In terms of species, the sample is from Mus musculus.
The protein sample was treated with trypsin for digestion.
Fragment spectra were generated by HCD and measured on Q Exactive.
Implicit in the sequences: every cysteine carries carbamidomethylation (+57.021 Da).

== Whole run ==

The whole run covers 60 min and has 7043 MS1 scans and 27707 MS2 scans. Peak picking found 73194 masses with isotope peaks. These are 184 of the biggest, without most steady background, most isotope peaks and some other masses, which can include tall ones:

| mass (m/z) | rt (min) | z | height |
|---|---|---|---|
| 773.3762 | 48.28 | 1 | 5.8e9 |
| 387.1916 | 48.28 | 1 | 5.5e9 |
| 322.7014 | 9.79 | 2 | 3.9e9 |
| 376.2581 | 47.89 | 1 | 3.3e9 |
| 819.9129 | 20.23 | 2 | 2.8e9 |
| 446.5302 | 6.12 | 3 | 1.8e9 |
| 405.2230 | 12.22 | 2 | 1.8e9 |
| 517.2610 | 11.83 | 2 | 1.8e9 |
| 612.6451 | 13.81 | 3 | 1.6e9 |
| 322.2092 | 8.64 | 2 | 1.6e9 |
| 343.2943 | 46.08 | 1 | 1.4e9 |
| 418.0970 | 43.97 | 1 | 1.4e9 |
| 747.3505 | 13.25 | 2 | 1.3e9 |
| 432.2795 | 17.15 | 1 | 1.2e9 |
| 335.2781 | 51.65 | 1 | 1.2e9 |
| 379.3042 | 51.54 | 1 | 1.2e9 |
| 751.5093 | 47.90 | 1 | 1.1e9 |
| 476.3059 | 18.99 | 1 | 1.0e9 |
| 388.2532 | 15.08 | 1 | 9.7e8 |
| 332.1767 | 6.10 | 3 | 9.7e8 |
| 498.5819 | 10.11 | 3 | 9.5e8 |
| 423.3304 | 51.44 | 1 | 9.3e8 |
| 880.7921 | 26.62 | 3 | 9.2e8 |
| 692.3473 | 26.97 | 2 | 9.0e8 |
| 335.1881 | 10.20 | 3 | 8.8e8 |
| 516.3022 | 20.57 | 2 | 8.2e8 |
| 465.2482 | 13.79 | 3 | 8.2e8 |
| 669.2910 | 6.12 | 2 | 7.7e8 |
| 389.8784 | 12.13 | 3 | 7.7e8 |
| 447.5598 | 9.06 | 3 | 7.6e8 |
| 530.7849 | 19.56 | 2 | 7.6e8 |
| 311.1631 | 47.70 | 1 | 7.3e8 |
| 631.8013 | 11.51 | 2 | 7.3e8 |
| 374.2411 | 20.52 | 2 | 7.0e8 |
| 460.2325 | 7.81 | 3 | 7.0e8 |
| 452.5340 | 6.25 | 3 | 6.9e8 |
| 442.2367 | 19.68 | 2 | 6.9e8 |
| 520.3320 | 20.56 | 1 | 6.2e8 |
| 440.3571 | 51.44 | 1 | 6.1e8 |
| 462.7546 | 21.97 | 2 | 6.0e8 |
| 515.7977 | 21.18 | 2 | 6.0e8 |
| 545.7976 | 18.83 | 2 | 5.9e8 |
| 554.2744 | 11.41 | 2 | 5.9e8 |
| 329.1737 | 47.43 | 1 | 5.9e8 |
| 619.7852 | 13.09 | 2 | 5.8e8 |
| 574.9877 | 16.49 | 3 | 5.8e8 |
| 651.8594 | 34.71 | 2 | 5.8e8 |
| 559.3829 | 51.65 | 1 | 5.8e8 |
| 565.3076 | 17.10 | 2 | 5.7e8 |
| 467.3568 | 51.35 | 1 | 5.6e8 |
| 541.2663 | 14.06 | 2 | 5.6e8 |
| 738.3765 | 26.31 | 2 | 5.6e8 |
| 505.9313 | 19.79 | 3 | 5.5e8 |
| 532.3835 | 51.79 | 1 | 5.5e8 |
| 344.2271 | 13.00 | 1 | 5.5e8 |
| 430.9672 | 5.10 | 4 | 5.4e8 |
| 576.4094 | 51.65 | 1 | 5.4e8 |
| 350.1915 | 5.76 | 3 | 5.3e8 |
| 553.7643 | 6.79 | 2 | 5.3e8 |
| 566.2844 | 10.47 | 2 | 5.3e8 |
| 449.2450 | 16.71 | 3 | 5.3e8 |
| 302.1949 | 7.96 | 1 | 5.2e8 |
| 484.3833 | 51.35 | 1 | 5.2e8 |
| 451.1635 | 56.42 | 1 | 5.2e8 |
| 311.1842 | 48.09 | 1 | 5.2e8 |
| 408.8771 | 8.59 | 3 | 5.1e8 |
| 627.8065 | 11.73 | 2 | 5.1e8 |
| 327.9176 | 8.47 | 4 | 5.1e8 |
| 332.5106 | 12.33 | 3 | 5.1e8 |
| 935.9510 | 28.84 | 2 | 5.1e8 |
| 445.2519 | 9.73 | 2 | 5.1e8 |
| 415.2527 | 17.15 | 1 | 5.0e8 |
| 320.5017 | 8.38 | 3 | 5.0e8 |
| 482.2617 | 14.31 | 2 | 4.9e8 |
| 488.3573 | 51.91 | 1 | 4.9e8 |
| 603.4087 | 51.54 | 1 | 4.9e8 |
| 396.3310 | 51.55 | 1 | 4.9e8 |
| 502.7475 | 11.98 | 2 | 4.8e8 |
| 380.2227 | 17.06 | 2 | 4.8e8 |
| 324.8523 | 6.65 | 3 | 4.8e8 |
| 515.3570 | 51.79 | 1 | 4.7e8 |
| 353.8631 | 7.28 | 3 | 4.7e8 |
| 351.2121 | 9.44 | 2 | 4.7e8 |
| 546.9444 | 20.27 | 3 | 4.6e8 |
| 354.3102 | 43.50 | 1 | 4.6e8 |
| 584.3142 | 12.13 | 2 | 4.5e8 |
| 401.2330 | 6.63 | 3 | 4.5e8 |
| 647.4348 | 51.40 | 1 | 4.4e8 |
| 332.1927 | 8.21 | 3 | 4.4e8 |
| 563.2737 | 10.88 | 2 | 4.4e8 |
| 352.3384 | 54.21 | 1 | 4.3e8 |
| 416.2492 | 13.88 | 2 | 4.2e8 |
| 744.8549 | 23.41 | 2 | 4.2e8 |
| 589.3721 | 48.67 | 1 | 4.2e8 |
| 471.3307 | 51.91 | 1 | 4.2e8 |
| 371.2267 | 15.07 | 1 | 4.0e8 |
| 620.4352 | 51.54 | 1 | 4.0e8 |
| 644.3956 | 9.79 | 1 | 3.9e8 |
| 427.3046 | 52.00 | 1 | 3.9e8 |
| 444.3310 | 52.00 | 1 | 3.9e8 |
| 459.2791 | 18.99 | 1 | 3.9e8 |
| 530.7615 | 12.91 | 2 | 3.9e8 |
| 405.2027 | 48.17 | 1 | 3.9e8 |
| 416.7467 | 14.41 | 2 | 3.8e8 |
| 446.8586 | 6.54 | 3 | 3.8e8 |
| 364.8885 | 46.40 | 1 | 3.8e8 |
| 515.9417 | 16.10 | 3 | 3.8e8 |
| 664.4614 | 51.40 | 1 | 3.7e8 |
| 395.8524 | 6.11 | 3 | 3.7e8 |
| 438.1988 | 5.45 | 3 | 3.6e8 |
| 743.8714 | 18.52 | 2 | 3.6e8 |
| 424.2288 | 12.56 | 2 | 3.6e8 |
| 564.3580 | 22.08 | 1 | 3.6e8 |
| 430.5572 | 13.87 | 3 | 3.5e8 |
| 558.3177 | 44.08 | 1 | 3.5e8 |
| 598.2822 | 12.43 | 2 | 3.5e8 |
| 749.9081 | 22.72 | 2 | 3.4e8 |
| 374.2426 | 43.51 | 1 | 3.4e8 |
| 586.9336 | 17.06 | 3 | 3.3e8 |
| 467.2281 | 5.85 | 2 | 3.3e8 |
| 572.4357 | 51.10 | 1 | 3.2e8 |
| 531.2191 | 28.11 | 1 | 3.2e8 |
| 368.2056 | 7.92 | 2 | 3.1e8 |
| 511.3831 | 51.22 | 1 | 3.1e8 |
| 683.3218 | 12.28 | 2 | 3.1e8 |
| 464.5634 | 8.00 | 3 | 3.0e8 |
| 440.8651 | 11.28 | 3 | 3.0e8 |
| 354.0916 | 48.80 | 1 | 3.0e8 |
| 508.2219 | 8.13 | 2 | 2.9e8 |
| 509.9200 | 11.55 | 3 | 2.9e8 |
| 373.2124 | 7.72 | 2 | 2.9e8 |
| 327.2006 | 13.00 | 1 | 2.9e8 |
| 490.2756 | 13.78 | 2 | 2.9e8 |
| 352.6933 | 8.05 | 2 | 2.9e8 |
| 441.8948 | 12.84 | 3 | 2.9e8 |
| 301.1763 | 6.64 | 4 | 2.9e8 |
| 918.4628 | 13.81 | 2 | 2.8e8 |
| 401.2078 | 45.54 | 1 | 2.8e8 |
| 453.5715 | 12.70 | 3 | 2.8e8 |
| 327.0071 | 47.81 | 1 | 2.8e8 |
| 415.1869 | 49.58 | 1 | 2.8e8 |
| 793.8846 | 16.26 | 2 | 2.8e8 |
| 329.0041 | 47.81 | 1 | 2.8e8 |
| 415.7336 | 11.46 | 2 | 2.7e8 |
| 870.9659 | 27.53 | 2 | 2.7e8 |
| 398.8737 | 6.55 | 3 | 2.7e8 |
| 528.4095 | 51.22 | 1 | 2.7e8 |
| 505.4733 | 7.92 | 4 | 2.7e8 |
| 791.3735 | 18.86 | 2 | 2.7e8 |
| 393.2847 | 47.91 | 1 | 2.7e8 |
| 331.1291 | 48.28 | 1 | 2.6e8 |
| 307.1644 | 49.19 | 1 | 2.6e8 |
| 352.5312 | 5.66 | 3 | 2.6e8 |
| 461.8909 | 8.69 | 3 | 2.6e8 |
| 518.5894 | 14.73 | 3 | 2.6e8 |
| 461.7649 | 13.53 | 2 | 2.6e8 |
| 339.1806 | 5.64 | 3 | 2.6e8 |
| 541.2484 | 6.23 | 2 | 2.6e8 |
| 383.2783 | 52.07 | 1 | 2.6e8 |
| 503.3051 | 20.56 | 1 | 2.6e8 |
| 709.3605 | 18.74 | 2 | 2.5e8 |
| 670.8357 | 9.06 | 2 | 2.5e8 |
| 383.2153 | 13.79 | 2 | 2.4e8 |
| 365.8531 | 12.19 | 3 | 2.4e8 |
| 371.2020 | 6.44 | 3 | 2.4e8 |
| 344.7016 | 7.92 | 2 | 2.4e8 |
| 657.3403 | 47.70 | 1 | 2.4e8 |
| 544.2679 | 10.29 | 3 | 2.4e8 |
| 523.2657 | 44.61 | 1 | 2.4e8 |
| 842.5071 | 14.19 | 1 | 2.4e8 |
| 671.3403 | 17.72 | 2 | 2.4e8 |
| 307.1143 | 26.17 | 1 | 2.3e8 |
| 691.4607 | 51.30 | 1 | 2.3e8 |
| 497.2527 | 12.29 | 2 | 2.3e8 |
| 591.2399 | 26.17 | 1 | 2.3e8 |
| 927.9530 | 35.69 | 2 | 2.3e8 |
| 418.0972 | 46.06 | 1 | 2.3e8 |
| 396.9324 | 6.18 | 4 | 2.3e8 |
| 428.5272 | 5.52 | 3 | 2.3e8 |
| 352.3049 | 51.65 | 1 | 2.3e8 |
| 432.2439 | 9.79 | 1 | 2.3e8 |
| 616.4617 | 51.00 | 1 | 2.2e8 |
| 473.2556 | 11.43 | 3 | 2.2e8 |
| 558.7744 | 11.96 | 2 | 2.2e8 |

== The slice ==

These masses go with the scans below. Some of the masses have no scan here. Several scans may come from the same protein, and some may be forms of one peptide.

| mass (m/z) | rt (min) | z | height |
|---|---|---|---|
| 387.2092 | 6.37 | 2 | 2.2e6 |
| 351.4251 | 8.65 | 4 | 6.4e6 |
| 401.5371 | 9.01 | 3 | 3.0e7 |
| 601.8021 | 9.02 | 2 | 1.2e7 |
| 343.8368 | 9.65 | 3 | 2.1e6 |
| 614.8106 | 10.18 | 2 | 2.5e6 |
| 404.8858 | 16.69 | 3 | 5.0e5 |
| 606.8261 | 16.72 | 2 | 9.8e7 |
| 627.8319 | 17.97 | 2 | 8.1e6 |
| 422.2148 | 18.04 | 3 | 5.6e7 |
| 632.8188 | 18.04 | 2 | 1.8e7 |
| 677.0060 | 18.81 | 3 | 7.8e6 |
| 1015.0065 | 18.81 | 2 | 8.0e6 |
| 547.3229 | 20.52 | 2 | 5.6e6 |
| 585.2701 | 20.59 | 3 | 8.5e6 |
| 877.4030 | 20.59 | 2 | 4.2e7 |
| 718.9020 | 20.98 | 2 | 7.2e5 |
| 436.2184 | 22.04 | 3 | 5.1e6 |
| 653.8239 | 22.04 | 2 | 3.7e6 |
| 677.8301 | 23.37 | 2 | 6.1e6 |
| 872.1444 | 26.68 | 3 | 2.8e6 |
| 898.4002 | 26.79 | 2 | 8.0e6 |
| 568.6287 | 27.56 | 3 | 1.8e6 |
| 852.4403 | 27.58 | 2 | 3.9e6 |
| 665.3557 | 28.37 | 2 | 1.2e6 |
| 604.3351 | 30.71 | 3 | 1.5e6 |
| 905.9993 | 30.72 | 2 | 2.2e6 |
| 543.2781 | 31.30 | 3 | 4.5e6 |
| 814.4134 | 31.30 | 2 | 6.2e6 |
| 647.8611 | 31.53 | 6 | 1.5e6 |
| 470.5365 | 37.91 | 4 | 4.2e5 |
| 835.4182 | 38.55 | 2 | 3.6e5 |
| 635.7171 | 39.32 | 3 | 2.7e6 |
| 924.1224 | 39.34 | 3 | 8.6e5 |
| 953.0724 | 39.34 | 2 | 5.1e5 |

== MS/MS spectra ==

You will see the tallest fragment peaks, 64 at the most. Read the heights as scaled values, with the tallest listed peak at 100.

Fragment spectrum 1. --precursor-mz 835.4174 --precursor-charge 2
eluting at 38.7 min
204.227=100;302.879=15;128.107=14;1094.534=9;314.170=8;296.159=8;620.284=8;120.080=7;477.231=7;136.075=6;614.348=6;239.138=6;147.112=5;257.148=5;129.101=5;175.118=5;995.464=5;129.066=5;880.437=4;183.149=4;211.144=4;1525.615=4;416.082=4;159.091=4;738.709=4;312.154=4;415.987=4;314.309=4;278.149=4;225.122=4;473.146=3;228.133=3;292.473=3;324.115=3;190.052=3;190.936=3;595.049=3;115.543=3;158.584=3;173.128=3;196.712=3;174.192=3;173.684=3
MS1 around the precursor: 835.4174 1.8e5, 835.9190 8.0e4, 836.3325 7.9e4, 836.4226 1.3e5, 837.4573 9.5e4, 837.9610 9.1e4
Peaks accounted for: 120.08: imm F | 128.11: a1 | 129.10: y1-18 | 136.08: imm Y | 147.11: y1 | 239.14: b2-18 | 257.15: b2 | 296.16: b3-18 | 314.17: b3 | 477.23: b4 | 620.28: y5 | 880.44: y7 | 995.46: y8 | 1094.53: y9
Interpretation: (ac)-ITGYVVDFLTEENK
Confidence: 85%
Not ruled out: another sequence or form - 15%
Protein: Titin (Ttn, A2ASS6)

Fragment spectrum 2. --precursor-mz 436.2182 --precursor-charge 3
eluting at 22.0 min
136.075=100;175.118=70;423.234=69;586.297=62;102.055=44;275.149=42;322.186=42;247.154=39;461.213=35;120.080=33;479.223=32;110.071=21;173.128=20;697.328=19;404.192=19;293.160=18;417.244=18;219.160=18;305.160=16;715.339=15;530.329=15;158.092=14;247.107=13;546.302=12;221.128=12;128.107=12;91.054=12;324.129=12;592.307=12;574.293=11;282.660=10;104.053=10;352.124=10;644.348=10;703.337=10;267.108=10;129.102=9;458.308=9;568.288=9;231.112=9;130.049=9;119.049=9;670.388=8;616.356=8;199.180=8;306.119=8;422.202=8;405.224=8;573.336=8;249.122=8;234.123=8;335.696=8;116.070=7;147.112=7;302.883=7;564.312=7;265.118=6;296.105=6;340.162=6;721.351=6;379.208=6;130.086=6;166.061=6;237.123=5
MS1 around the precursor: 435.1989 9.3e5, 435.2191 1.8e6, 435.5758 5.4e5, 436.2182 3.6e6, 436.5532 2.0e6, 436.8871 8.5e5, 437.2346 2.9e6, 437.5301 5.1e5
Peaks accounted for: 102.06: imm E | 110.07: imm H | 120.08: imm F | 128.11: a1 | 136.08: imm Y | 158.09: y1-17 | 175.12: y1 | 221.13: TF-28 internal | 231.11: b4-18^2 | 237.12: YT-28 internal | 247.11: YT-18 internal | 249.12: TF internal | 265.12: YT internal | 267.11: HE internal | 275.15: b2-18 | 293.16: b2 | 305.16: y2-17 | 306.12: HEG-18 internal | 322.19: y2 | 324.13: HEG internal | 404.19: b3-18 | 405.22: y3-18 | 422.20: b3 | 423.23: y3 | 461.21: b4-18 | 479.22: b4 | 564.31: a5 | 568.29: y4-18 | 574.29: b5-18 | 586.30: y4 | 592.31: b5 | 697.33: y5-18 | 703.34: b6-18 | 715.34: y5 | 721.35: b6
Interpretation: (ac)-LHEGIEYTFR
Confidence: 90%
Protein: Titin (Ttn, A2ASS6)

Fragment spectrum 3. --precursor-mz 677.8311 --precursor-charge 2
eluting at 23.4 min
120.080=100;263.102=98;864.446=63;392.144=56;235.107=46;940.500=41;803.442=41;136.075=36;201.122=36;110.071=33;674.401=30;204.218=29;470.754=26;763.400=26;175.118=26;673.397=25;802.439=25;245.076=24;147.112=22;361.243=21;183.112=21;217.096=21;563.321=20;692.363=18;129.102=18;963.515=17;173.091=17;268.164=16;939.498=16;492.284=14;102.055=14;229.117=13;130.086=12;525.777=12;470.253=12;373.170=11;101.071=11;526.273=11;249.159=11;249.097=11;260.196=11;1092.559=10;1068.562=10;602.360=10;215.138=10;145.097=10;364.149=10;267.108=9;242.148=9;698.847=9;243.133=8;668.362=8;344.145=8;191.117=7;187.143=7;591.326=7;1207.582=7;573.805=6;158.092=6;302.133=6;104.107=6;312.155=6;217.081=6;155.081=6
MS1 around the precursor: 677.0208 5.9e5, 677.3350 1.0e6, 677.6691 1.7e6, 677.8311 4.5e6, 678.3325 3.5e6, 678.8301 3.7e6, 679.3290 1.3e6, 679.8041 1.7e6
Peaks accounted for: 102.06: imm E | 120.08: imm F | 129.10: y1-18 | 130.09: y1-17 | 145.10: TA-28 internal | 147.11: y1 | 155.08: TA-18 internal | 173.09: TA internal | 183.11: VT-18 internal | 187.14: TL-28 internal | 201.12: VT internal | 215.14: TL internal | 217.08: DE-28 internal | 229.12: EV internal | 235.11: a2 | 245.08: DE internal | 260.20: y2 | 263.10: b2 | 302.13: TAE internal | 344.15: DEV internal | 361.24: y3 | 364.15: a3 | 373.17: TAEA internal | 392.14: b3 | 492.28: y4 | 563.32: y5 | 692.36: y6 | 763.40: y7 | 864.45: y8 | 963.52: y9 | 1092.56: y10 | 1207.58: y11
Interpretation: FDEVTAEAMTLK
Confidence: 99%
Protein: Titin (Ttn, A2ASS6)

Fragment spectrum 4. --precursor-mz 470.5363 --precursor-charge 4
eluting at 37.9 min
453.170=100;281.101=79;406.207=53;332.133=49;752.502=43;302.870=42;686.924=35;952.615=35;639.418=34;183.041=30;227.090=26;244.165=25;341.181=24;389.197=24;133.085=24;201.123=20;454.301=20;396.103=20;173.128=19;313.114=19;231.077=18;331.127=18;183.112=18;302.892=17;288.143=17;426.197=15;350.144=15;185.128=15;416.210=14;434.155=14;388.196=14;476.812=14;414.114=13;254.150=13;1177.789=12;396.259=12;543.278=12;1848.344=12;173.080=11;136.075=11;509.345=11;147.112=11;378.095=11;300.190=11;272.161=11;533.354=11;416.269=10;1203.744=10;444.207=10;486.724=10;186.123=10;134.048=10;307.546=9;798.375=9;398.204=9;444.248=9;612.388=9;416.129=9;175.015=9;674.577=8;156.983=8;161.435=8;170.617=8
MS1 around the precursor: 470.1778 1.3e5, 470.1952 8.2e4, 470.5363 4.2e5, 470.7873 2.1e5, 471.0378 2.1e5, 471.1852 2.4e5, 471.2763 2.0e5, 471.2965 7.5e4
Peaks accounted for: 147.11: y1 | 170.62: y3-17^2 | 244.17: y2 | 254.15: LSA-18 internal | 272.16: LSA internal | 300.19: SIV internal | 313.11: b4-18 | 331.13: b4 | 396.26: LGKP internal | 416.21: a5 | 426.20: b5-18 | 444.21: b5 | 454.30: y4 | 476.81: y9^2 | 533.35: y10^2 | 543.28: b6 | 612.39: y12^2 | 639.42: y6 | 752.50: y7 | 952.62: y9
Interpretation: AGDSIVLSAISILGKPLPK
Confidence: 99%
Protein: Titin (Ttn, A2ASS6)

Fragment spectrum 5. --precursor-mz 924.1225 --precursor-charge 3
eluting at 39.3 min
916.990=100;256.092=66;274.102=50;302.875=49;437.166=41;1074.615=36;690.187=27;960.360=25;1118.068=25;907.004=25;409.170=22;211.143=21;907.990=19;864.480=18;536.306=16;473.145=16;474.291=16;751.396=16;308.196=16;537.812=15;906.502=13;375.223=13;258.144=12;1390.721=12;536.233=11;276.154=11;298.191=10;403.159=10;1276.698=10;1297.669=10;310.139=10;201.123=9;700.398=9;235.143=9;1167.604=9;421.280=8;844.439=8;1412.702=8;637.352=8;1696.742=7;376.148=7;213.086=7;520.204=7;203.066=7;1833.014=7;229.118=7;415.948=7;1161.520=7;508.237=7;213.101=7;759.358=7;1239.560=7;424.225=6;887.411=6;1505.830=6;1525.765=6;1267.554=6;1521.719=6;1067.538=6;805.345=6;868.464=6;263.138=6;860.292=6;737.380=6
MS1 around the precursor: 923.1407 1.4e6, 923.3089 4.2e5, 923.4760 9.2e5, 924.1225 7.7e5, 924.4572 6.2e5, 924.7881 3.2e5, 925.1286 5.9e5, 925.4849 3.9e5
Peaks accounted for: 201.12: VT internal | 203.07: b2 | 211.14: PI internal | 213.09: DP internal | 229.12: VE internal | 235.14: YV-28 internal | 256.09: b3-18 | 258.14: y2-18 | 263.14: YV internal | 274.10: b3 | 276.15: y2 | 308.20: PPI internal | 310.14: DPP internal | 375.22: y3 | 403.16: TWD internal | 409.17: a4 | 421.28: PPII internal | 437.17: b4 | 474.29: y4 | 508.24: a5 | 536.23: b5 | 537.81: y9^2 | 637.35: y5 | 700.40: PIINYV internal | 751.40: y6 | 805.35: b7-18 | 864.48: y7 | 868.46: y16^2 | 907.99: y17-18^2 | 916.99: y17^2 | 1067.54: y19^2 | 1074.62: y9 | 1118.07: y20^2 | 1167.60: y21^2 | 1412.70: y13 | 1696.74: b16
Interpretation: DSAYVTWDPPIIDGGSPIINYVVEK, carrying a sodium ion in place of a proton (+21.982 Da) at an undetermined site
Confidence: 90%
Protein: Titin (Ttn, A2ASS6)

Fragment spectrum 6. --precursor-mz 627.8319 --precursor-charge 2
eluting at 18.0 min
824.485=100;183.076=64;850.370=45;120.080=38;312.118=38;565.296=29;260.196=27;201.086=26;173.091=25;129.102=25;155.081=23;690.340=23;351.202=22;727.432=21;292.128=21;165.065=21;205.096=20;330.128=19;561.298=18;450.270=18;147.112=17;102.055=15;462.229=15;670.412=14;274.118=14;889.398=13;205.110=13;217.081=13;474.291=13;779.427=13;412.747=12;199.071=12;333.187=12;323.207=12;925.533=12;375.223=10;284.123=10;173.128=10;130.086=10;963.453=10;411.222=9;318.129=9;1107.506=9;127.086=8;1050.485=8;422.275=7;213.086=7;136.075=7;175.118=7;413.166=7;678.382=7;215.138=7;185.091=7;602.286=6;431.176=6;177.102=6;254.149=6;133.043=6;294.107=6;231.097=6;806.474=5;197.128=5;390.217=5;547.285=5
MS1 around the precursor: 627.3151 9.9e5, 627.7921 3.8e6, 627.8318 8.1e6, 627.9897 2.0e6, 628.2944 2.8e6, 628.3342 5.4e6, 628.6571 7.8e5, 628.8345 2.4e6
Peaks accounted for: 102.06: imm E | 127.09: PG-28 internal | 129.10: y1-18 | 130.09: y1-17 | 147.11: y1 | 155.08: PG internal | 173.09: a2 | 183.08: b2-18 | 197.13: PV internal | 199.07: SE-18 internal | 201.09: b2 | 213.09: ET-18 internal | 217.08: SE internal | 231.10: ET internal | 254.15: GPV internal | 260.20: y2 | 312.12: b3-18 | 318.13: SET internal | 330.13: b3 | 351.20: PGPV internal | 375.22: y3 | 411.22: PVVD internal | 412.75: y8^2 | 413.17: b4-18 | 431.18: b4 | 450.27: PGPVV internal | 474.29: y4 | 565.30: PGPVVD internal | 670.41: y6 | 727.43: y7 | 806.47: y8-18 | 824.49: y8 | 925.53: y9
Interpretation: (ac)-ASETPGPVVDLK
Confidence: 90%
Protein: Titin (Ttn, A2ASS6)

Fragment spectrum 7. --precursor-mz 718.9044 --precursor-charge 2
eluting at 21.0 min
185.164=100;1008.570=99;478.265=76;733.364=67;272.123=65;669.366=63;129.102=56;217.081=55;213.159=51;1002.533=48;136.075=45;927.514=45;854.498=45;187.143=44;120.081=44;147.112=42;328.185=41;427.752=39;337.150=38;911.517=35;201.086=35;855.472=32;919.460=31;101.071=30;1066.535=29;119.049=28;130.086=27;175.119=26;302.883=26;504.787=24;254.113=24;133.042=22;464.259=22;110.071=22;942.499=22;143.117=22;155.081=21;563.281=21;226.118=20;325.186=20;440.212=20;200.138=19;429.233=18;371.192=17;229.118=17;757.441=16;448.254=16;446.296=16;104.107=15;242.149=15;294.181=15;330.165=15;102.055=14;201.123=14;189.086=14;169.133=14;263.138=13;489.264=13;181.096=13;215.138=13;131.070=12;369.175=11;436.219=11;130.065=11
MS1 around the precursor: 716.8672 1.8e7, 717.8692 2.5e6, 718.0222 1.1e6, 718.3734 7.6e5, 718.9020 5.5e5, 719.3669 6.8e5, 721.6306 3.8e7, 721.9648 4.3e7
Peaks accounted for: 129.10: y1-18 | 130.09: y1-17 | 147.11: y1 | 185.16: a2 | 213.16: b2 | 294.18: PPV internal | 328.19: b3 | 330.17: LDT internal | 427.75: y8^2 | 429.23: b4 | 446.30: y4 | 448.25: PGPPV internal | 504.79: y10^2 | 563.28: PGPPVN(deam) internal | 669.37: y13^2 | 757.44: y7 | 854.50: y8 | 911.52: y9 | 1008.57: y10
Interpretation: VLDTPGPPVN(deam)VTVK
Confidence: 95%
Protein: Titin (Ttn, A2ASS6)

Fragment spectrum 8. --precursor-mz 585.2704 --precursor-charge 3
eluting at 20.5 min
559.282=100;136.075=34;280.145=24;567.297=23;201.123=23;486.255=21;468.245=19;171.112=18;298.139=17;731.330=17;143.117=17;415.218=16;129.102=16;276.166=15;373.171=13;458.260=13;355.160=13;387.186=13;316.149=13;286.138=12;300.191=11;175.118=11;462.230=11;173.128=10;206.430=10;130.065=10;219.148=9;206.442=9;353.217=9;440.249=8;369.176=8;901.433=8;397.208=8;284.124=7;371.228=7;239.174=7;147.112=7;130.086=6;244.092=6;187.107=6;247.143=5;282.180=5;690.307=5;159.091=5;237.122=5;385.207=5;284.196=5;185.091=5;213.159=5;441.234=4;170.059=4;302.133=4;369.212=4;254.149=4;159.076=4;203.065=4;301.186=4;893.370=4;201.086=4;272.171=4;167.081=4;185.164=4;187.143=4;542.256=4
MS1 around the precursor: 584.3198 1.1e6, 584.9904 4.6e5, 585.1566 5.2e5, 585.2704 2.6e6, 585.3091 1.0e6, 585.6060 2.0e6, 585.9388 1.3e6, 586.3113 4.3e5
Peaks accounted for: 136.08: imm Y | 175.12: y1 | 219.15: a2 | 247.14: b2 | 276.17: y2 | 280.15: y5^2 | 284.12: PGE internal | 286.14: IGD internal | 462.23: y4 | 542.26: y5-17 | 559.28: y5 | 690.31: b6 | 731.33: y7 | 893.37: b8-17 | 901.43: y9
Interpretation: VFAENEYGIGDPGETR
Confidence: 99%
Protein: Titin (Ttn, A2ASS6)

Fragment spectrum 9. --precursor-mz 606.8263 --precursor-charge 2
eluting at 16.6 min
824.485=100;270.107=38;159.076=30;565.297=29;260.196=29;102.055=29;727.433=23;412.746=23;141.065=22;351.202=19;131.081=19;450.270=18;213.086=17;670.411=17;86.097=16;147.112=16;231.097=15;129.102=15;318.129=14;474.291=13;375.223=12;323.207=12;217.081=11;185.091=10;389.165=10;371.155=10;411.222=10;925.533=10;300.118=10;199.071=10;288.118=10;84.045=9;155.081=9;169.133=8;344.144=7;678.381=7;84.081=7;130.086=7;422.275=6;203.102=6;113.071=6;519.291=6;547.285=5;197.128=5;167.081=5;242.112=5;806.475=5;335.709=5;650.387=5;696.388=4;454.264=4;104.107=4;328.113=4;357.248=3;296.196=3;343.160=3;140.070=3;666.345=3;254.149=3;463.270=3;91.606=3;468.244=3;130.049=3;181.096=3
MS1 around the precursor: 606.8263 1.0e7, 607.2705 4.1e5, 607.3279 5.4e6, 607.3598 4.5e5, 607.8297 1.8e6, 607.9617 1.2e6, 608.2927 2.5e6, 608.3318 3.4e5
Compared with scan 6, this peptide measures about 42.01 Da lighter. Recurring here: that scan's y2, y3, y4, y6, y7, y8, y8^2 and y9. Moved by the same mass: scan 6's b2 to 159.08, b3 to 288.12, b4 to 389.17.
Peaks accounted for: 84.05: imm E-18 | 84.08: imm K-17 | 86.10: imm L/I | 102.06: imm E | 129.10: y1-18 | 130.09: y1-17 | 131.08: a2 | 141.07: b2-18 | 147.11: y1 | 155.08: PG internal | 159.08: b2 | 169.13: PV-28 internal | 197.13: PV internal | 199.07: SE-18 internal | 203.10: ET-28 internal | 213.09: ET-18 internal | 217.08: SE internal | 231.10: ET internal | 254.15: GPV internal | 260.20: y2 | 270.11: b3-18 | 288.12: b3 | 296.20: PVV internal | 300.12: SET-18 internal | 318.13: SET internal | 335.71: y6^2 | 351.20: PGPV internal | 371.16: b4-18 | 375.22: y3 | 389.17: b4 | 411.22: PVVD internal | 412.75: y8^2 | 450.27: PGPVV internal | 454.26: y9-18^2 | 463.27: y9^2 | 474.29: y4 | 565.30: PGPVVD internal | 670.41: y6 | 727.43: y7 | 806.48: y8-18 | 824.49: y8 | 925.53: y9
Interpretation: ASETPGPVVDLK
Confidence: 99%
Protein: Titin (Ttn, A2ASS6)

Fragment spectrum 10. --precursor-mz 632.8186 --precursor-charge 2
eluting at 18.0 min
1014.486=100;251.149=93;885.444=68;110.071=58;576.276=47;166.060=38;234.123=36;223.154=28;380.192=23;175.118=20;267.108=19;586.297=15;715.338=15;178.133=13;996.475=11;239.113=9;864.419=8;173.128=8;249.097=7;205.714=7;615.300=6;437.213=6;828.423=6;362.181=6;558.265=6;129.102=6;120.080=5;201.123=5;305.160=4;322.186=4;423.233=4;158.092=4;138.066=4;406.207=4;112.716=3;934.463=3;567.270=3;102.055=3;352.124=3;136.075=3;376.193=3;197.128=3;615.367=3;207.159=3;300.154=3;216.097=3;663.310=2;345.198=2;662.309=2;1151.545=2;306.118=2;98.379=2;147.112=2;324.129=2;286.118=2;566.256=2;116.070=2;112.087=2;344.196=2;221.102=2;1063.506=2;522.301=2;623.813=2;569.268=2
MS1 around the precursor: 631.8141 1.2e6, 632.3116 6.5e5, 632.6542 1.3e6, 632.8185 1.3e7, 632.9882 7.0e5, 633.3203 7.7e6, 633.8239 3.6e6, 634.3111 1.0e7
Relative to scan 2, the neutral mass is about 42.01 Da lighter. Shared peaks include scan 2's y1, y2, y3, y4 and y5. Shifted by that mass: scan 2's b2 to 251.15, b3 to 380.19, b4 to 437.21.
Peaks accounted for: 102.06: imm E | 110.07: imm H | 112.09: imm R-17 | 120.08: imm F | 136.08: imm Y | 158.09: y1-17 | 175.12: y1 | 223.15: a2 | 239.11: HE-28 internal | 249.10: HE-18 internal | 251.15: b2 | 267.11: HE internal | 300.15: EGI internal | 305.16: y2-17 | 306.12: HEG-18 internal | 322.19: y2 | 324.13: HEG internal | 362.18: b3-18 | 380.19: b3 | 406.21: y3-17 | 423.23: y3 | 437.21: b4 | 567.27: y9-18^2 | 569.27: y4-17 | 576.28: y9^2 | 586.30: y4 | 623.81: p-18^2 | 715.34: y5 | 828.42: y6 | 885.44: y7 | 996.48: y8-18 | 1014.49: y8 | 1151.55: y9
Interpretation: LHEGIEYTFR
Confidence: 99%
Protein: Titin (Ttn, A2ASS6)

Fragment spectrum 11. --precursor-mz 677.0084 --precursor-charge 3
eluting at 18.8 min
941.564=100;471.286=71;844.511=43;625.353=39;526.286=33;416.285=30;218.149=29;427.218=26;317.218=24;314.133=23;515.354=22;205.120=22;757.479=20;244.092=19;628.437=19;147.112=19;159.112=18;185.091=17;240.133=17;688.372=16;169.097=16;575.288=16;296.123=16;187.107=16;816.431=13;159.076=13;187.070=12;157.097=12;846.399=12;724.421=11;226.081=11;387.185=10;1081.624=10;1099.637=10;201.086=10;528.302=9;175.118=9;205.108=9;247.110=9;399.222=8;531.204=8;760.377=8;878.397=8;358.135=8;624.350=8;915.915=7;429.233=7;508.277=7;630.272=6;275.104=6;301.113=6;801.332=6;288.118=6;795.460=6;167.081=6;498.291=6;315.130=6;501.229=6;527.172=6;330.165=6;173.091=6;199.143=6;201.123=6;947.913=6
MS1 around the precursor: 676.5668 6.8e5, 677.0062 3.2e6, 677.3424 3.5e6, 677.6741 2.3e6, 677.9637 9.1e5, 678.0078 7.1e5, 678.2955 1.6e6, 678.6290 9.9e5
Peaks accounted for: 147.11: y1 | 157.10: PS-28 internal | 159.08: SA internal | 159.11: y3^2 | 167.08: PS-18 internal | 169.10: b2-18 | 173.09: AE-28 internal | 185.09: PS internal | 187.07: GE internal | 187.11: b2 | 199.14: VV internal | 201.09: AE internal | 201.12: y2-17 | 218.15: y2 | 226.08: EN-18 internal | 240.13: b3-18 | 244.09: EN internal | 288.12: SAE internal | 296.12: PSE-18 internal | 301.11: ENG internal | 314.13: PSE internal | 315.13: AEN internal | 317.22: y3 | 330.17: SEI internal | 358.14: NEN internal | 387.19: b4 | 416.29: y4 | 427.22: PSEI internal | 429.23: SEIV internal | 471.29: y9^2 | 501.23: b5 | 515.35: y5 | 526.29: PSEIV internal | 625.35: PSEIVV internal | 628.44: y6 | 630.27: b6 | 757.48: y7 | 801.33: b8 | 844.51: y8 | 941.56: y9 | 1081.62: y11-18 | 1099.64: y11
Interpretation: VSAENENGEGTPSEIVVVAK
Confidence: 99%
Protein: Titin (Ttn, A2ASS6)

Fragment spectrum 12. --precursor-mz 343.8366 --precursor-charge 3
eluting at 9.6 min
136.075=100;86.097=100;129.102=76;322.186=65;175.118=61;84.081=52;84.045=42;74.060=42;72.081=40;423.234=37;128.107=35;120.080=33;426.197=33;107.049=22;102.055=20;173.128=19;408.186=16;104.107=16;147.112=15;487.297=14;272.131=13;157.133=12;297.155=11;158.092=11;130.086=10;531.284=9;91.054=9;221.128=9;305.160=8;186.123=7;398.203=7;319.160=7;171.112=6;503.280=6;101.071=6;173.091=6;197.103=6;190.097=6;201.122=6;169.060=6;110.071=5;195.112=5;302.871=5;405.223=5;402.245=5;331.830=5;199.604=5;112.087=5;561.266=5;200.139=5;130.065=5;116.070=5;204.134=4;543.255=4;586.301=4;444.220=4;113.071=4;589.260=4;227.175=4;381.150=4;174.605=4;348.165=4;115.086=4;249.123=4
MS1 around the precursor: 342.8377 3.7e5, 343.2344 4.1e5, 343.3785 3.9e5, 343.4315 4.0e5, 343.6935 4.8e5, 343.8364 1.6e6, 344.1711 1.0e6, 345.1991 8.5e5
Peaks accounted for: 74.06: imm T | 84.05: imm E-18 | 84.08: imm K-17 | 102.06: a1 | 112.09: imm R-17 | 120.08: imm F | 136.08: imm Y | 158.09: y1-17 | 169.06: b2-18 | 175.12: y1 | 297.16: b3-18 | 305.16: y2-17 | 322.19: y2 | 405.22: y3-18 | 423.23: y3 | 426.20: b4-18 | 586.30: y4 | 589.26: b5-18
Interpretation: EGKEYTFR
Confidence: 98%
Protein: Titin (Ttn, A2ASS6)

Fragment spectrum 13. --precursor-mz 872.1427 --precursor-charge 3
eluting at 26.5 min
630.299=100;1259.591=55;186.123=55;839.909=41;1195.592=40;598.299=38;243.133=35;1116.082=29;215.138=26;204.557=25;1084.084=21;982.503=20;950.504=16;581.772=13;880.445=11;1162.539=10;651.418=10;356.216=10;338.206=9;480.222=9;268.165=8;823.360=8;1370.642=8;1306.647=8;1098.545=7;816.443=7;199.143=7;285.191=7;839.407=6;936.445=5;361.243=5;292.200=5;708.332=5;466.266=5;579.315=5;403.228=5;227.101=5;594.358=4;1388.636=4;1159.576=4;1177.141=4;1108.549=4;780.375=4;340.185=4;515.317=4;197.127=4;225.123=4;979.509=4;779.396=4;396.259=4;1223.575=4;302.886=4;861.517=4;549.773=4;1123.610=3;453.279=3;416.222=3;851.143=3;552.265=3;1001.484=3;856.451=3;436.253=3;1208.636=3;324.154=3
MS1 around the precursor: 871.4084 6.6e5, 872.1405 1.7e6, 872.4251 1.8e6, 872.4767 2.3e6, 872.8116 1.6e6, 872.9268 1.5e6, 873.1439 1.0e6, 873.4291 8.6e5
Peaks accounted for: 199.14: b2 | 361.24: y3 | 515.32: y5-64 | 579.32: y5 | 651.42: b7 | 779.40: y7 | 816.44: y8-64 | 880.45: y8 | 950.50: y18-64^2 | 979.51: y9 | 982.50: y18^2 | 1084.08: y21-64^2 | 1108.55: y10 | 1116.08: y21^2 | 1159.58: y11-64 | 1208.64: y23^2 | 1223.58: y11 | 1306.65: y12-64 | 1370.64: y12
Interpretation: VVGKPGIPTGPIKFDEVTAEAM(ox)TLK
Confidence: 90%
Protein: Titin (Ttn, A2ASS6)
Looks chimeric with: EILEPPEIDLDASM(ox)R (2+), giving 243.13: b2 | 356.22: b3 | 480.22: y4 | 708.33: y6 | 823.36: y7 | 936.45: y8 | 1162.54: y10 | 1259.59: y11 | 1388.64: y12

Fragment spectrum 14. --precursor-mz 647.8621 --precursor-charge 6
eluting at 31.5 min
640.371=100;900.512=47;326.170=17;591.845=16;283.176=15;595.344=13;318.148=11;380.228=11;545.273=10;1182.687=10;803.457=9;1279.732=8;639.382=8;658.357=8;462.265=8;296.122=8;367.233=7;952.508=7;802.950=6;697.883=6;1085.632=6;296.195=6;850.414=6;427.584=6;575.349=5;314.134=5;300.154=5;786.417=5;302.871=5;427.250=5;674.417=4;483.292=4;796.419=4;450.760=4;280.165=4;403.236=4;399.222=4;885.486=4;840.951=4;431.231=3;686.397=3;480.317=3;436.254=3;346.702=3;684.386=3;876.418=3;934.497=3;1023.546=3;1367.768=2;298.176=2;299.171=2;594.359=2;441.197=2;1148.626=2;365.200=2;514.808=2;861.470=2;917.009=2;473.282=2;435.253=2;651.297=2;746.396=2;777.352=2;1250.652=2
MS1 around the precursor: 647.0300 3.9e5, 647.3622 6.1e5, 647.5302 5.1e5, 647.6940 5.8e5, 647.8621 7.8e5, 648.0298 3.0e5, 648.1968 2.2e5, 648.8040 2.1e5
Peaks accounted for: 280.17: PSL-18 internal | 283.18: GKP internal | 296.12: PSE-18 internal | 296.20: PVV internal | 298.18: PSL internal | 299.17: AIN internal | 300.15: ALD internal | 314.13: PSE internal | 318.15: b3 | 326.17: EPV internal | 367.23: b4-64 | 380.23: PPGK internal | 399.22: VALD internal | 403.24: a4 | 427.25: y12^3 | 427.58: y12^3 isotope | 431.23: b4 | 441.20: DPID internal | 450.76: y8^2 | 462.27: y4 | 480.32: PVVAL internal | 514.81: y9^2 | 545.27: b5 | 575.35: y5 | 591.85: y11^2 | 594.36: b6-64 | 595.34: PVVALD internal | 640.37: y12^2 | 658.36: b6 | 674.42: y6 | 684.39: b14^2 | 697.88: y13^2 | 786.42: b8 | 802.95: y15^2 | 803.46: y7 | 840.95: b17^2 | 885.49: b9 | 900.51: y8 | 917.01: y17^2 | 1085.63: y10 | 1182.69: y11 | 1279.73: y12 | 1367.77: b14
Interpretation: VM(ox)AINLAGVGKPSLPSEPVVALDPIDPPGKPEVISVTR with an M+3 precursor
Confidence: 99%
Protein: Titin (Ttn, A2ASS6)

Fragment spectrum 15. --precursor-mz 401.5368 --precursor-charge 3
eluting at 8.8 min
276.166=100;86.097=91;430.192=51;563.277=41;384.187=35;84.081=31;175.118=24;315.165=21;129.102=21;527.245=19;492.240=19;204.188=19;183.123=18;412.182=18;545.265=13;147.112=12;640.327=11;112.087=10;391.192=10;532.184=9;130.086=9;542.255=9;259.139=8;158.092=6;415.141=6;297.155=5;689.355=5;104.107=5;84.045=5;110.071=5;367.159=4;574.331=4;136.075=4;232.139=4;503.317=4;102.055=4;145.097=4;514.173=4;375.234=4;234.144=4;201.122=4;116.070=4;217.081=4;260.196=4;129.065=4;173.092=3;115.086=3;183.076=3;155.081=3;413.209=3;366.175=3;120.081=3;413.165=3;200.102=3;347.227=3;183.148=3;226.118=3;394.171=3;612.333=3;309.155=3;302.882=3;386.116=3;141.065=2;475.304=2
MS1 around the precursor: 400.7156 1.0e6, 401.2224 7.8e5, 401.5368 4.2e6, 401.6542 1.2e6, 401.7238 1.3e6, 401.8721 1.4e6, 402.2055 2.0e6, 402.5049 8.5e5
Peaks accounted for: 84.05: imm E-18 | 84.08: imm K-17 | 86.10: imm L/I | 102.06: imm E | 112.09: imm R-17 | 145.10: AT-28 internal | 155.08: AT-18 internal | 158.09: y1-17 | 173.09: AT internal | 175.12: y1 | 217.08: TD internal | 259.14: y2-17 | 276.17: y2 | 297.16: b3-18 | 315.17: b3 | 391.19: y3 | 412.18: b4-18 | 413.17: b4-17 | 430.19: b4 | 492.24: y4 | 527.25: b5 | 545.27: y5-18 | 563.28: y5 | 612.33: a6 | 640.33: b6
Interpretation: KGEDPLATDTR
Confidence: 99%
Protein: Titin (Ttn, A2ASS6)

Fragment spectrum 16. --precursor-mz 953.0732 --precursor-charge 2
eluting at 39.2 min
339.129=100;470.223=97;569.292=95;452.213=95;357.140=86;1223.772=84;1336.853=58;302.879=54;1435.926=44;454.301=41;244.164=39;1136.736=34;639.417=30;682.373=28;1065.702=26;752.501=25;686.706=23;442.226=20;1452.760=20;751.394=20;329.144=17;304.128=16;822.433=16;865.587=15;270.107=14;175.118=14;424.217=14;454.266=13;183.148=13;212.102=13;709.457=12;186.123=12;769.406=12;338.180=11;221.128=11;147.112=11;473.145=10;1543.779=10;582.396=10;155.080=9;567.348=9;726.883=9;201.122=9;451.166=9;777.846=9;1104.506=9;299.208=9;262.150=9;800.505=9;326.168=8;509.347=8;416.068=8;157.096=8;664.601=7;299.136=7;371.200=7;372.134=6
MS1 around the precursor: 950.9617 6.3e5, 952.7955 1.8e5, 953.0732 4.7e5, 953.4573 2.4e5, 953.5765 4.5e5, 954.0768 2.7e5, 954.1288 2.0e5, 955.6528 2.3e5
Compared with scan 4, this peptide measures about 26.02 Da heavier. Shared peaks include scan 4's y1, y2, y4, y6 and y7. Shifted by that mass: scan 4's b4 to 357.14, b5 to 470.22, b6 to 569.29.
Peaks accounted for: 147.11: y1 | 155.08: b2 | 186.12: GK internal | 201.12: SI internal | 244.16: y2 | 270.11: b3 | 299.21: LGK internal | 329.14: a4 | 339.13: b4-18 | 357.14: b4 | 442.23: a5 | 452.21: b5-18 | 454.30: y4 | 470.22: b5 | 569.29: b6 | 582.40: y5 | 639.42: y6 | 682.37: b7 | 709.46: y14-18^2 | 751.39: b8-18 | 752.50: y7 | 769.41: b8 | 822.43: b9-18 | 865.59: y8 | 1065.70: y10 | 1136.74: y11 | 1223.77: y12 | 1336.85: y13 | 1435.93: y14
Interpretation: (+26)-AGDSIVLSAISILGKPLPK
Confidence: 90%
Protein: Titin (Ttn, A2ASS6)

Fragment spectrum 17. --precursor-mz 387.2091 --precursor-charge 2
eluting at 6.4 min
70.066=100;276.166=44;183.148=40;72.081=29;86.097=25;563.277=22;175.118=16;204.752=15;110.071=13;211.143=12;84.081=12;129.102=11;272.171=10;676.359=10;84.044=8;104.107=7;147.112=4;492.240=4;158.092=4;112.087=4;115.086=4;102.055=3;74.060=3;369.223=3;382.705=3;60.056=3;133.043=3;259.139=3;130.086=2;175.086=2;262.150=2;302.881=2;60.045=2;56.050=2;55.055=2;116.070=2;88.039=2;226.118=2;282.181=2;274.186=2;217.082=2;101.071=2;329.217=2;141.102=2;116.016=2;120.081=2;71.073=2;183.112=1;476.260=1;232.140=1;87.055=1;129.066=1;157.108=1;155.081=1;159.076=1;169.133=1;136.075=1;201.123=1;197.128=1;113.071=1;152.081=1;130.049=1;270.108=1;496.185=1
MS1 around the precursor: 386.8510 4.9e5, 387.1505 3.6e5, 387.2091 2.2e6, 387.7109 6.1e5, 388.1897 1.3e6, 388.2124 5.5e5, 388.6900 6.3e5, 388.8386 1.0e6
Relative to scan 15, this peptide measures about 429.18 Da lighter. Shared peaks include that scan's y1, y2, y4 and y5. Shifted by that mass: scan 15's b6 to 211.14 (b2 here).
Peaks accounted for: 70.07: imm P | 74.06: imm T | 86.10: imm L/I | 88.04: imm D | 112.09: imm R-17 | 157.11: y1-18 | 158.09: y1-17 | 175.12: y1 | 183.15: a2 | 211.14: b2 | 217.08: TD internal | 259.14: y2-17 | 276.17: y2 | 282.18: b3 | 492.24: y4 | 563.28: y5 | 676.36: y6
Interpretation: PLATDTR
Confidence: 95%
Protein: Titin (Ttn, A2ASS6)

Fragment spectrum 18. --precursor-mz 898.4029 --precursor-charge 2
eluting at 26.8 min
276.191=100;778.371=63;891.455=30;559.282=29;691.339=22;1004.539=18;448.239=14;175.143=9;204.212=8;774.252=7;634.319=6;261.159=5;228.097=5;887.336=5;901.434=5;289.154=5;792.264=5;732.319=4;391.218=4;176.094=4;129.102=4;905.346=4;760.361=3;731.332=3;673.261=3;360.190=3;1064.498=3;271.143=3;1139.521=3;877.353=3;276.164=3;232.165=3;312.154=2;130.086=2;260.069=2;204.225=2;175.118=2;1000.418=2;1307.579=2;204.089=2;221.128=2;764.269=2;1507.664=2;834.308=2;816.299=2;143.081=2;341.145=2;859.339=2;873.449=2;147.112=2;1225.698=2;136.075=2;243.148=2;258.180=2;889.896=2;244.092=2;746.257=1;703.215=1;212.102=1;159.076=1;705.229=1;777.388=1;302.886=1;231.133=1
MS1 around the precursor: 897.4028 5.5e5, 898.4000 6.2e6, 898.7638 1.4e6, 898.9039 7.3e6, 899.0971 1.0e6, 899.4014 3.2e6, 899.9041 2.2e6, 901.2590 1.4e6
Against scan 8, the neutral mass is about 42.00 Da heavier. Shared peaks include scan 8's y1, y2, y5, y7 and y9. Shifted by that mass: scan 8's b2 to 289.15, b6 to 732.32.
Peaks accounted for: 136.08: imm Y | 175.12: y1 | 261.16: a2 | 271.14: b2-18 | 276.16: y2 | 289.15: b2 | 360.19: b3 | 559.28: y5 | 731.33: y7 | 732.32: b6 | 889.90: p-17^2 | 901.43: y9 | 1064.50: y10 | 1307.58: y12 | 1507.66: y14
Interpretation: (ac)-VFAENEYGIGDPGETR
Confidence: 90%
Protein: Titin (Ttn, A2ASS6)

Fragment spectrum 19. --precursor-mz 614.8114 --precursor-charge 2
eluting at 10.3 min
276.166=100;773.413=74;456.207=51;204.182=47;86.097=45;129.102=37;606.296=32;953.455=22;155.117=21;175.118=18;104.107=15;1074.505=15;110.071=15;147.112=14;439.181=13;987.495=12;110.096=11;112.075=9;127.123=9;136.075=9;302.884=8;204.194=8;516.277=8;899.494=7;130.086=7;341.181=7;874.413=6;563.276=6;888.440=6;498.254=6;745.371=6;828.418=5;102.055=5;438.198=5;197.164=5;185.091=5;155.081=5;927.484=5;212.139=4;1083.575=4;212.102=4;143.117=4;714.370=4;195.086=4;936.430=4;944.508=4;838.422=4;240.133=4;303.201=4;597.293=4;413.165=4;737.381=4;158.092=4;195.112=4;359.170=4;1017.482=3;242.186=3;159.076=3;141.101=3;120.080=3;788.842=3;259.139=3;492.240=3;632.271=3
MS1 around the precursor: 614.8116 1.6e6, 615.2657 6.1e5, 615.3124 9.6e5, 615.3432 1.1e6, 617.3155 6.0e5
Against scan 15, the neutral mass is about 26.02 Da heavier. Shared peaks include scan 15's y1, y2, y4 and y5. Shifted by that mass: that scan's b3 to 341.18, b4 to 456.21.
Peaks accounted for: 86.10: imm L/I | 102.06: imm E | 127.12: a1 | 155.12: b1 | 158.09: y1-17 | 175.12: y1 | 195.11: b2-17 | 212.14: b2 | 259.14: y2-17 | 276.17: y2 | 341.18: b3 | 438.20: b4-18 | 439.18: b4-17 | 456.21: b4 | 492.24: y4 | 498.25: PLATD internal | 563.28: y5 | 606.30: p-17^2 | 737.38: b7 | 773.41: y7 | 838.42: b8 | 888.44: y8 | 936.43: b9-17 | 953.46: b9 | 1017.48: y9 | 1074.51: y10
Interpretation: (+26)-KGEDPLATDTR
Confidence: 90%
Protein: Titin (Ttn, A2ASS6)

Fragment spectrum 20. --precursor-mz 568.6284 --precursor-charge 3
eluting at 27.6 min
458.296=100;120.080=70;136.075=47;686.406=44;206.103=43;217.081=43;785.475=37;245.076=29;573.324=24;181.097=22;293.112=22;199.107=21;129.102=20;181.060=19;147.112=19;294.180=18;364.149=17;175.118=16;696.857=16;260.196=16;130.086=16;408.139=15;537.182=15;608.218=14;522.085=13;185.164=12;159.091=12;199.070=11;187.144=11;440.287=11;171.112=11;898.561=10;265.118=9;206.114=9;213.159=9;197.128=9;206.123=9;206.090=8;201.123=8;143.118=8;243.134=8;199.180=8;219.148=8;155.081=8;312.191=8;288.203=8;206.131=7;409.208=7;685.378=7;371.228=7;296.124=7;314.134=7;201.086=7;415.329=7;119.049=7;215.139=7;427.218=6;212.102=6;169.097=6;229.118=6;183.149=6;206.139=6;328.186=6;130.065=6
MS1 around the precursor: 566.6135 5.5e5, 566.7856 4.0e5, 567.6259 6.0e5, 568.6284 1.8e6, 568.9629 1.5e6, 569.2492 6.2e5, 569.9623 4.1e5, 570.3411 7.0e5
Peaks accounted for: 129.10: y1-18 | 130.09: y1-17 | 136.08: imm Y | 147.11: y1 | 169.10: AP internal | 171.11: PT-28 internal | 181.10: PT-18 internal | 185.16: IV-28 internal | 187.14: TI-28 internal | 197.13: TI-18 internal | 199.11: PT internal | 201.09: EA internal | 201.12: LD-28 internal | 213.16: IV internal | 215.14: TI internal | 217.08: a2 | 229.12: LD internal | 245.08: b2 | 260.20: y2 | 265.12: EY-28 internal | 293.11: EY internal | 294.18: PTI-18 internal | 296.12: DPT-18 internal | 312.19: PTI internal | 314.13: DPT internal | 328.19: VLD internal | 364.15: YEA internal | 408.14: b3 | 427.22: LDPT internal | 440.29: y4-18 | 458.30: y4 | 537.18: b4 | 573.32: y5 | 608.22: b5 | 686.41: y6 | 785.48: y7 | 898.56: y8
Interpretation: DEYEAPTIVLDPTIK
Confidence: 99%
Protein: Titin (Ttn, A2ASS6)

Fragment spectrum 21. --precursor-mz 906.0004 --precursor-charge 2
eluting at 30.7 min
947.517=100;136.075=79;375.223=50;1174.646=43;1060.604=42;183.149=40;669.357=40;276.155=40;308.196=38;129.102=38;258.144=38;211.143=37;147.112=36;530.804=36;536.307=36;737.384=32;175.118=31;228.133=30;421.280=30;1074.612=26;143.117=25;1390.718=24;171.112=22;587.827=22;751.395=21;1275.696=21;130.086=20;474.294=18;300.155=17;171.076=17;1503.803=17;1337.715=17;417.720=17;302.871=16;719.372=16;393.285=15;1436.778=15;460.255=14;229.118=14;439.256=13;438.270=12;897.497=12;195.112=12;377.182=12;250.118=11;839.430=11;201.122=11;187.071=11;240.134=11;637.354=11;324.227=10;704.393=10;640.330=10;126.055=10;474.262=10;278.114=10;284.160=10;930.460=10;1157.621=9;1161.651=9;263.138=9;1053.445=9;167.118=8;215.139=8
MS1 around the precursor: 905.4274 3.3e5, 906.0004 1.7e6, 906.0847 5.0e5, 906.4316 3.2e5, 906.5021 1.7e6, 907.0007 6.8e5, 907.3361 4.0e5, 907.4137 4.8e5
Compared with scan 5, the neutral mass is about 959.36 Da lighter. Shared peaks include that scan's y2, y3, y4, y5, y6 and y9. Moved by the same mass: scan 5's b16 to 737.38 (b8 here).
Peaks accounted for: 129.10: y1-18 | 130.09: y1-17 | 136.08: imm Y | 147.11: y1 | 167.12: a2 | 183.15: PI-28 internal | 195.11: b2 | 201.12: ID-28 internal | 211.14: PI internal | 228.13: IN internal | 229.12: ID internal | 250.12: NY-28 internal | 258.14: y2-18 | 263.14: YV internal | 276.16: y2 | 278.11: NY internal | 308.20: b3 | 324.23: PII internal | 375.22: y3 | 377.18: NYV internal | 393.29: a4 | 421.28: b4 | 438.27: PIIN internal | 439.26: PIID internal | 474.29: y4 | 536.31: b5 | 637.35: y5 | 719.37: b8-18 | 737.38: b8 | 751.40: y6 | 947.52: b10 | 1060.60: b11 | 1074.61: y9 | 1157.62: b12-17 | 1161.65: y10 | 1174.65: b12 | 1275.70: y12 | 1337.72: b13 | 1390.72: y13 | 1436.78: b14 | 1503.80: y14
Interpretation: PPIIDGGSPIINYVVEK
Confidence: 99%
Protein: Titin (Ttn, A2ASS6)

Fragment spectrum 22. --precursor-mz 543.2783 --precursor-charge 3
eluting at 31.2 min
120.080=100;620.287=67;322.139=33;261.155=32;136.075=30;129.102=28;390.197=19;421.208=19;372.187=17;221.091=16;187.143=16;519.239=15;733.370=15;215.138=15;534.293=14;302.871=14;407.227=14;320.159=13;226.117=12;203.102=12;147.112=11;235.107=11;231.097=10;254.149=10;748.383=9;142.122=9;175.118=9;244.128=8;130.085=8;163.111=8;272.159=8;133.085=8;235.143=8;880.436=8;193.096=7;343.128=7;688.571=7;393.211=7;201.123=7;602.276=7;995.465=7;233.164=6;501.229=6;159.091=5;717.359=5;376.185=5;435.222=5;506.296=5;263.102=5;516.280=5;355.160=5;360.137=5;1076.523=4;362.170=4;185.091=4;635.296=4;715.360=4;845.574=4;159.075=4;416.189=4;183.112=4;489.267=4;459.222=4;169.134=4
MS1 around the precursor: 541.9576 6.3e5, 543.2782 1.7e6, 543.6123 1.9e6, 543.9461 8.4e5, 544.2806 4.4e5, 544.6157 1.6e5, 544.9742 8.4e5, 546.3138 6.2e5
Against scan 1, this peptide measures about 42.01 Da lighter. Recurring here: scan 1's y1, y5, y7 and y8. Moved by the same mass: scan 1's b2 to 215.14, b3 to 272.16, b4 to 435.22.
Peaks accounted for: 120.08: imm F | 129.10: y1-18 | 130.09: y1-17 | 136.08: imm Y | 147.11: y1 | 159.08: TG internal | 187.14: a2 | 193.10: GY-28 internal | 203.10: TE-28 internal | 215.14: b2 | 221.09: GY internal | 231.10: TE internal | 235.11: DF-28 internal | 244.13: y2-17 | 254.15: b3-18 | 261.16: y2 | 263.10: DF internal | 272.16: b3 | 320.16: GYV internal | 322.14: TGY internal | 360.14: TEE internal | 362.17: VDF internal | 372.19: y3-18 | 376.19: DFL internal | 390.20: y3 | 407.23: a4 | 421.21: TGYV internal | 435.22: b4 | 501.23: y4-18 | 506.30: a5 | 516.28: b5-18 | 519.24: y4 | 534.29: b5 | 602.28: y5-18 | 620.29: y5 | 715.36: y6-18 | 733.37: y6 | 748.38: b7 | 880.44: y7 | 995.47: y8 | 1076.52: y9-18
Interpretation: ITGYVVDFLTEENK
Confidence: 99%
Protein: Titin (Ttn, A2ASS6)

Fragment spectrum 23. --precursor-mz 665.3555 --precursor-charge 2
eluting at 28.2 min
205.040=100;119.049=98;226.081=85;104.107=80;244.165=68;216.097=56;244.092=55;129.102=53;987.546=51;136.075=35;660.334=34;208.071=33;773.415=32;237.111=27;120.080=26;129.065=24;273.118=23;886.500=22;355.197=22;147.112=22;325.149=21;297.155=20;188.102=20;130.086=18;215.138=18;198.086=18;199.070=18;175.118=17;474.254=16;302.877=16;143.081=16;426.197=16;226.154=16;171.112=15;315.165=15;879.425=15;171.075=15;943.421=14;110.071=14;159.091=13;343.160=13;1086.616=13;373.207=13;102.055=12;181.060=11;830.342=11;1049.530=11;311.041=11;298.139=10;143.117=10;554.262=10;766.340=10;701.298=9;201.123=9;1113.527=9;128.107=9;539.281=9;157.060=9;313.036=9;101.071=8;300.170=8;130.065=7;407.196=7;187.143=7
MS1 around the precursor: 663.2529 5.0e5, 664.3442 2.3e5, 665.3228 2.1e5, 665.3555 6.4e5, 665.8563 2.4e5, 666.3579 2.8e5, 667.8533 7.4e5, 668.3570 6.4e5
Peaks accounted for: 102.06: imm E | 129.07: a1 | 129.10: y1-18 | 130.09: y1-17 | 147.11: y1 | 157.06: b1 | 159.09: imm W | 187.14: TL-28 internal | 201.12: VT internal | 215.14: TL internal | 216.10: a2 | 226.08: b2-18 | 226.15: y2-18 | 244.09: b2 | 244.17: y2 | 300.17: IW internal | 315.17: a3 | 325.15: b3-18 | 343.16: b3 | 355.20: y3-18 | 373.21: y3 | 426.20: b4-18 | 474.25: y4 | 539.28: b5-18 | 660.33: y5 | 773.42: y6 | 886.50: y7 | 987.55: y8 | 1086.62: y9
Interpretation: (ac)-NSVTLIWTEPK
Confidence: 90%
Protein: Titin (Ttn, A2ASS6)

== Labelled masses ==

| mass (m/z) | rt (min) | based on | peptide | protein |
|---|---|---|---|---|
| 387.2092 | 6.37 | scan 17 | PLATDTR | Ttn |
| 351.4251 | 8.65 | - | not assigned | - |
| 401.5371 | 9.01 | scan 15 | KGEDPLATDTR | Ttn |
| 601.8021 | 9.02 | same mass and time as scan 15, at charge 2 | KGEDPLATDTR | Ttn |
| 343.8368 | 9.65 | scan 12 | EGKEYTFR | Ttn |
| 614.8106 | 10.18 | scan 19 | (+26)-KGEDPLATDTR | Ttn |
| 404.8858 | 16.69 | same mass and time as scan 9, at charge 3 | ASETPGPVVDLK | Ttn |
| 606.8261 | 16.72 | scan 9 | ASETPGPVVDLK | Ttn |
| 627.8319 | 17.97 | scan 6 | (ac)-ASETPGPVVDLK | Ttn |
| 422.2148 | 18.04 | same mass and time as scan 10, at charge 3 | LHEGIEYTFR | Ttn |
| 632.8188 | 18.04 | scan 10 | LHEGIEYTFR | Ttn |
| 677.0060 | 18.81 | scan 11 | VSAENENGEGTPSEIVVVAK | Ttn |
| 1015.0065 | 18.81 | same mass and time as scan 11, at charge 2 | VSAENENGEGTPSEIVVVAK | Ttn |
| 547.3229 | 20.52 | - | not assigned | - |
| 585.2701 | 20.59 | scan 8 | VFAENEYGIGDPGETR | Ttn |
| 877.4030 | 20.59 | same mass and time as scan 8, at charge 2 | VFAENEYGIGDPGETR | Ttn |
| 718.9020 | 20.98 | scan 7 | VLDTPGPPVN(deam)VTVK | Ttn |
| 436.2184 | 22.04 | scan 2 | (ac)-LHEGIEYTFR | Ttn |
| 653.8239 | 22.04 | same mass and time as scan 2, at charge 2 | (ac)-LHEGIEYTFR | Ttn |
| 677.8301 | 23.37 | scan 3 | FDEVTAEAMTLK | Ttn |
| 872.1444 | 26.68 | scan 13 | VVGKPGIPTGPIKFDEVTAEAM(ox)TLK | Ttn |
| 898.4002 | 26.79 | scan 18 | (ac)-VFAENEYGIGDPGETR | Ttn |
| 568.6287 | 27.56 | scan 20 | DEYEAPTIVLDPTIK | Ttn |
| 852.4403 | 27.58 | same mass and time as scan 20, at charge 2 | DEYEAPTIVLDPTIK | Ttn |
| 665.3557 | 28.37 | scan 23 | (ac)-NSVTLIWTEPK | Ttn |
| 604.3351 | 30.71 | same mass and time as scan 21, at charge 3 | PPIIDGGSPIINYVVEK | Ttn |
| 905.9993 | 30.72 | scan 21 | PPIIDGGSPIINYVVEK | Ttn |
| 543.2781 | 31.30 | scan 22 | ITGYVVDFLTEENK | Ttn |
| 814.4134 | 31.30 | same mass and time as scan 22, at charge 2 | ITGYVVDFLTEENK | Ttn |
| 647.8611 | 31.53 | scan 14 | VM(ox)AINLAGVGKPSLPSEPVVALDPIDPPGKPEVISVTR with an M+3 precursor | Ttn |
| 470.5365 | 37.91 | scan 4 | AGDSIVLSAISILGKPLPK | Ttn |
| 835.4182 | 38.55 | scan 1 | (ac)-ITGYVVDFLTEENK | Ttn |
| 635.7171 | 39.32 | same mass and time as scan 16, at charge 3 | (+26)-AGDSIVLSAISILGKPLPK | Ttn |
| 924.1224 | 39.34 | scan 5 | DSAYVTWDPPIIDGGSPIINYVVEK and a sodium ion in place of a proton (+21.982 Da), position not fixed by the fragments | Ttn |
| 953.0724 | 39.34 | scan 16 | (+26)-AGDSIVLSAISILGKPLPK | Ttn |

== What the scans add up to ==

- Scans 1, 2, 3, 4, 5, 6, 7, 8, 9, 10, 11, 12, 13, 14, 15, 16, 17, 18, 19, 20, 21, 22 and 23: 17 peptides of Titin (Ttn, A2ASS6). These scans cover residues 21572-21585, 21590-21614, 21649-21664, 21669-21680, 21704-21717, 21736-21763, 21807-21817, 21861-21885, 21929-21938, 22039-22087, 22160-22174 and 22181-22199 of its 35213 residues.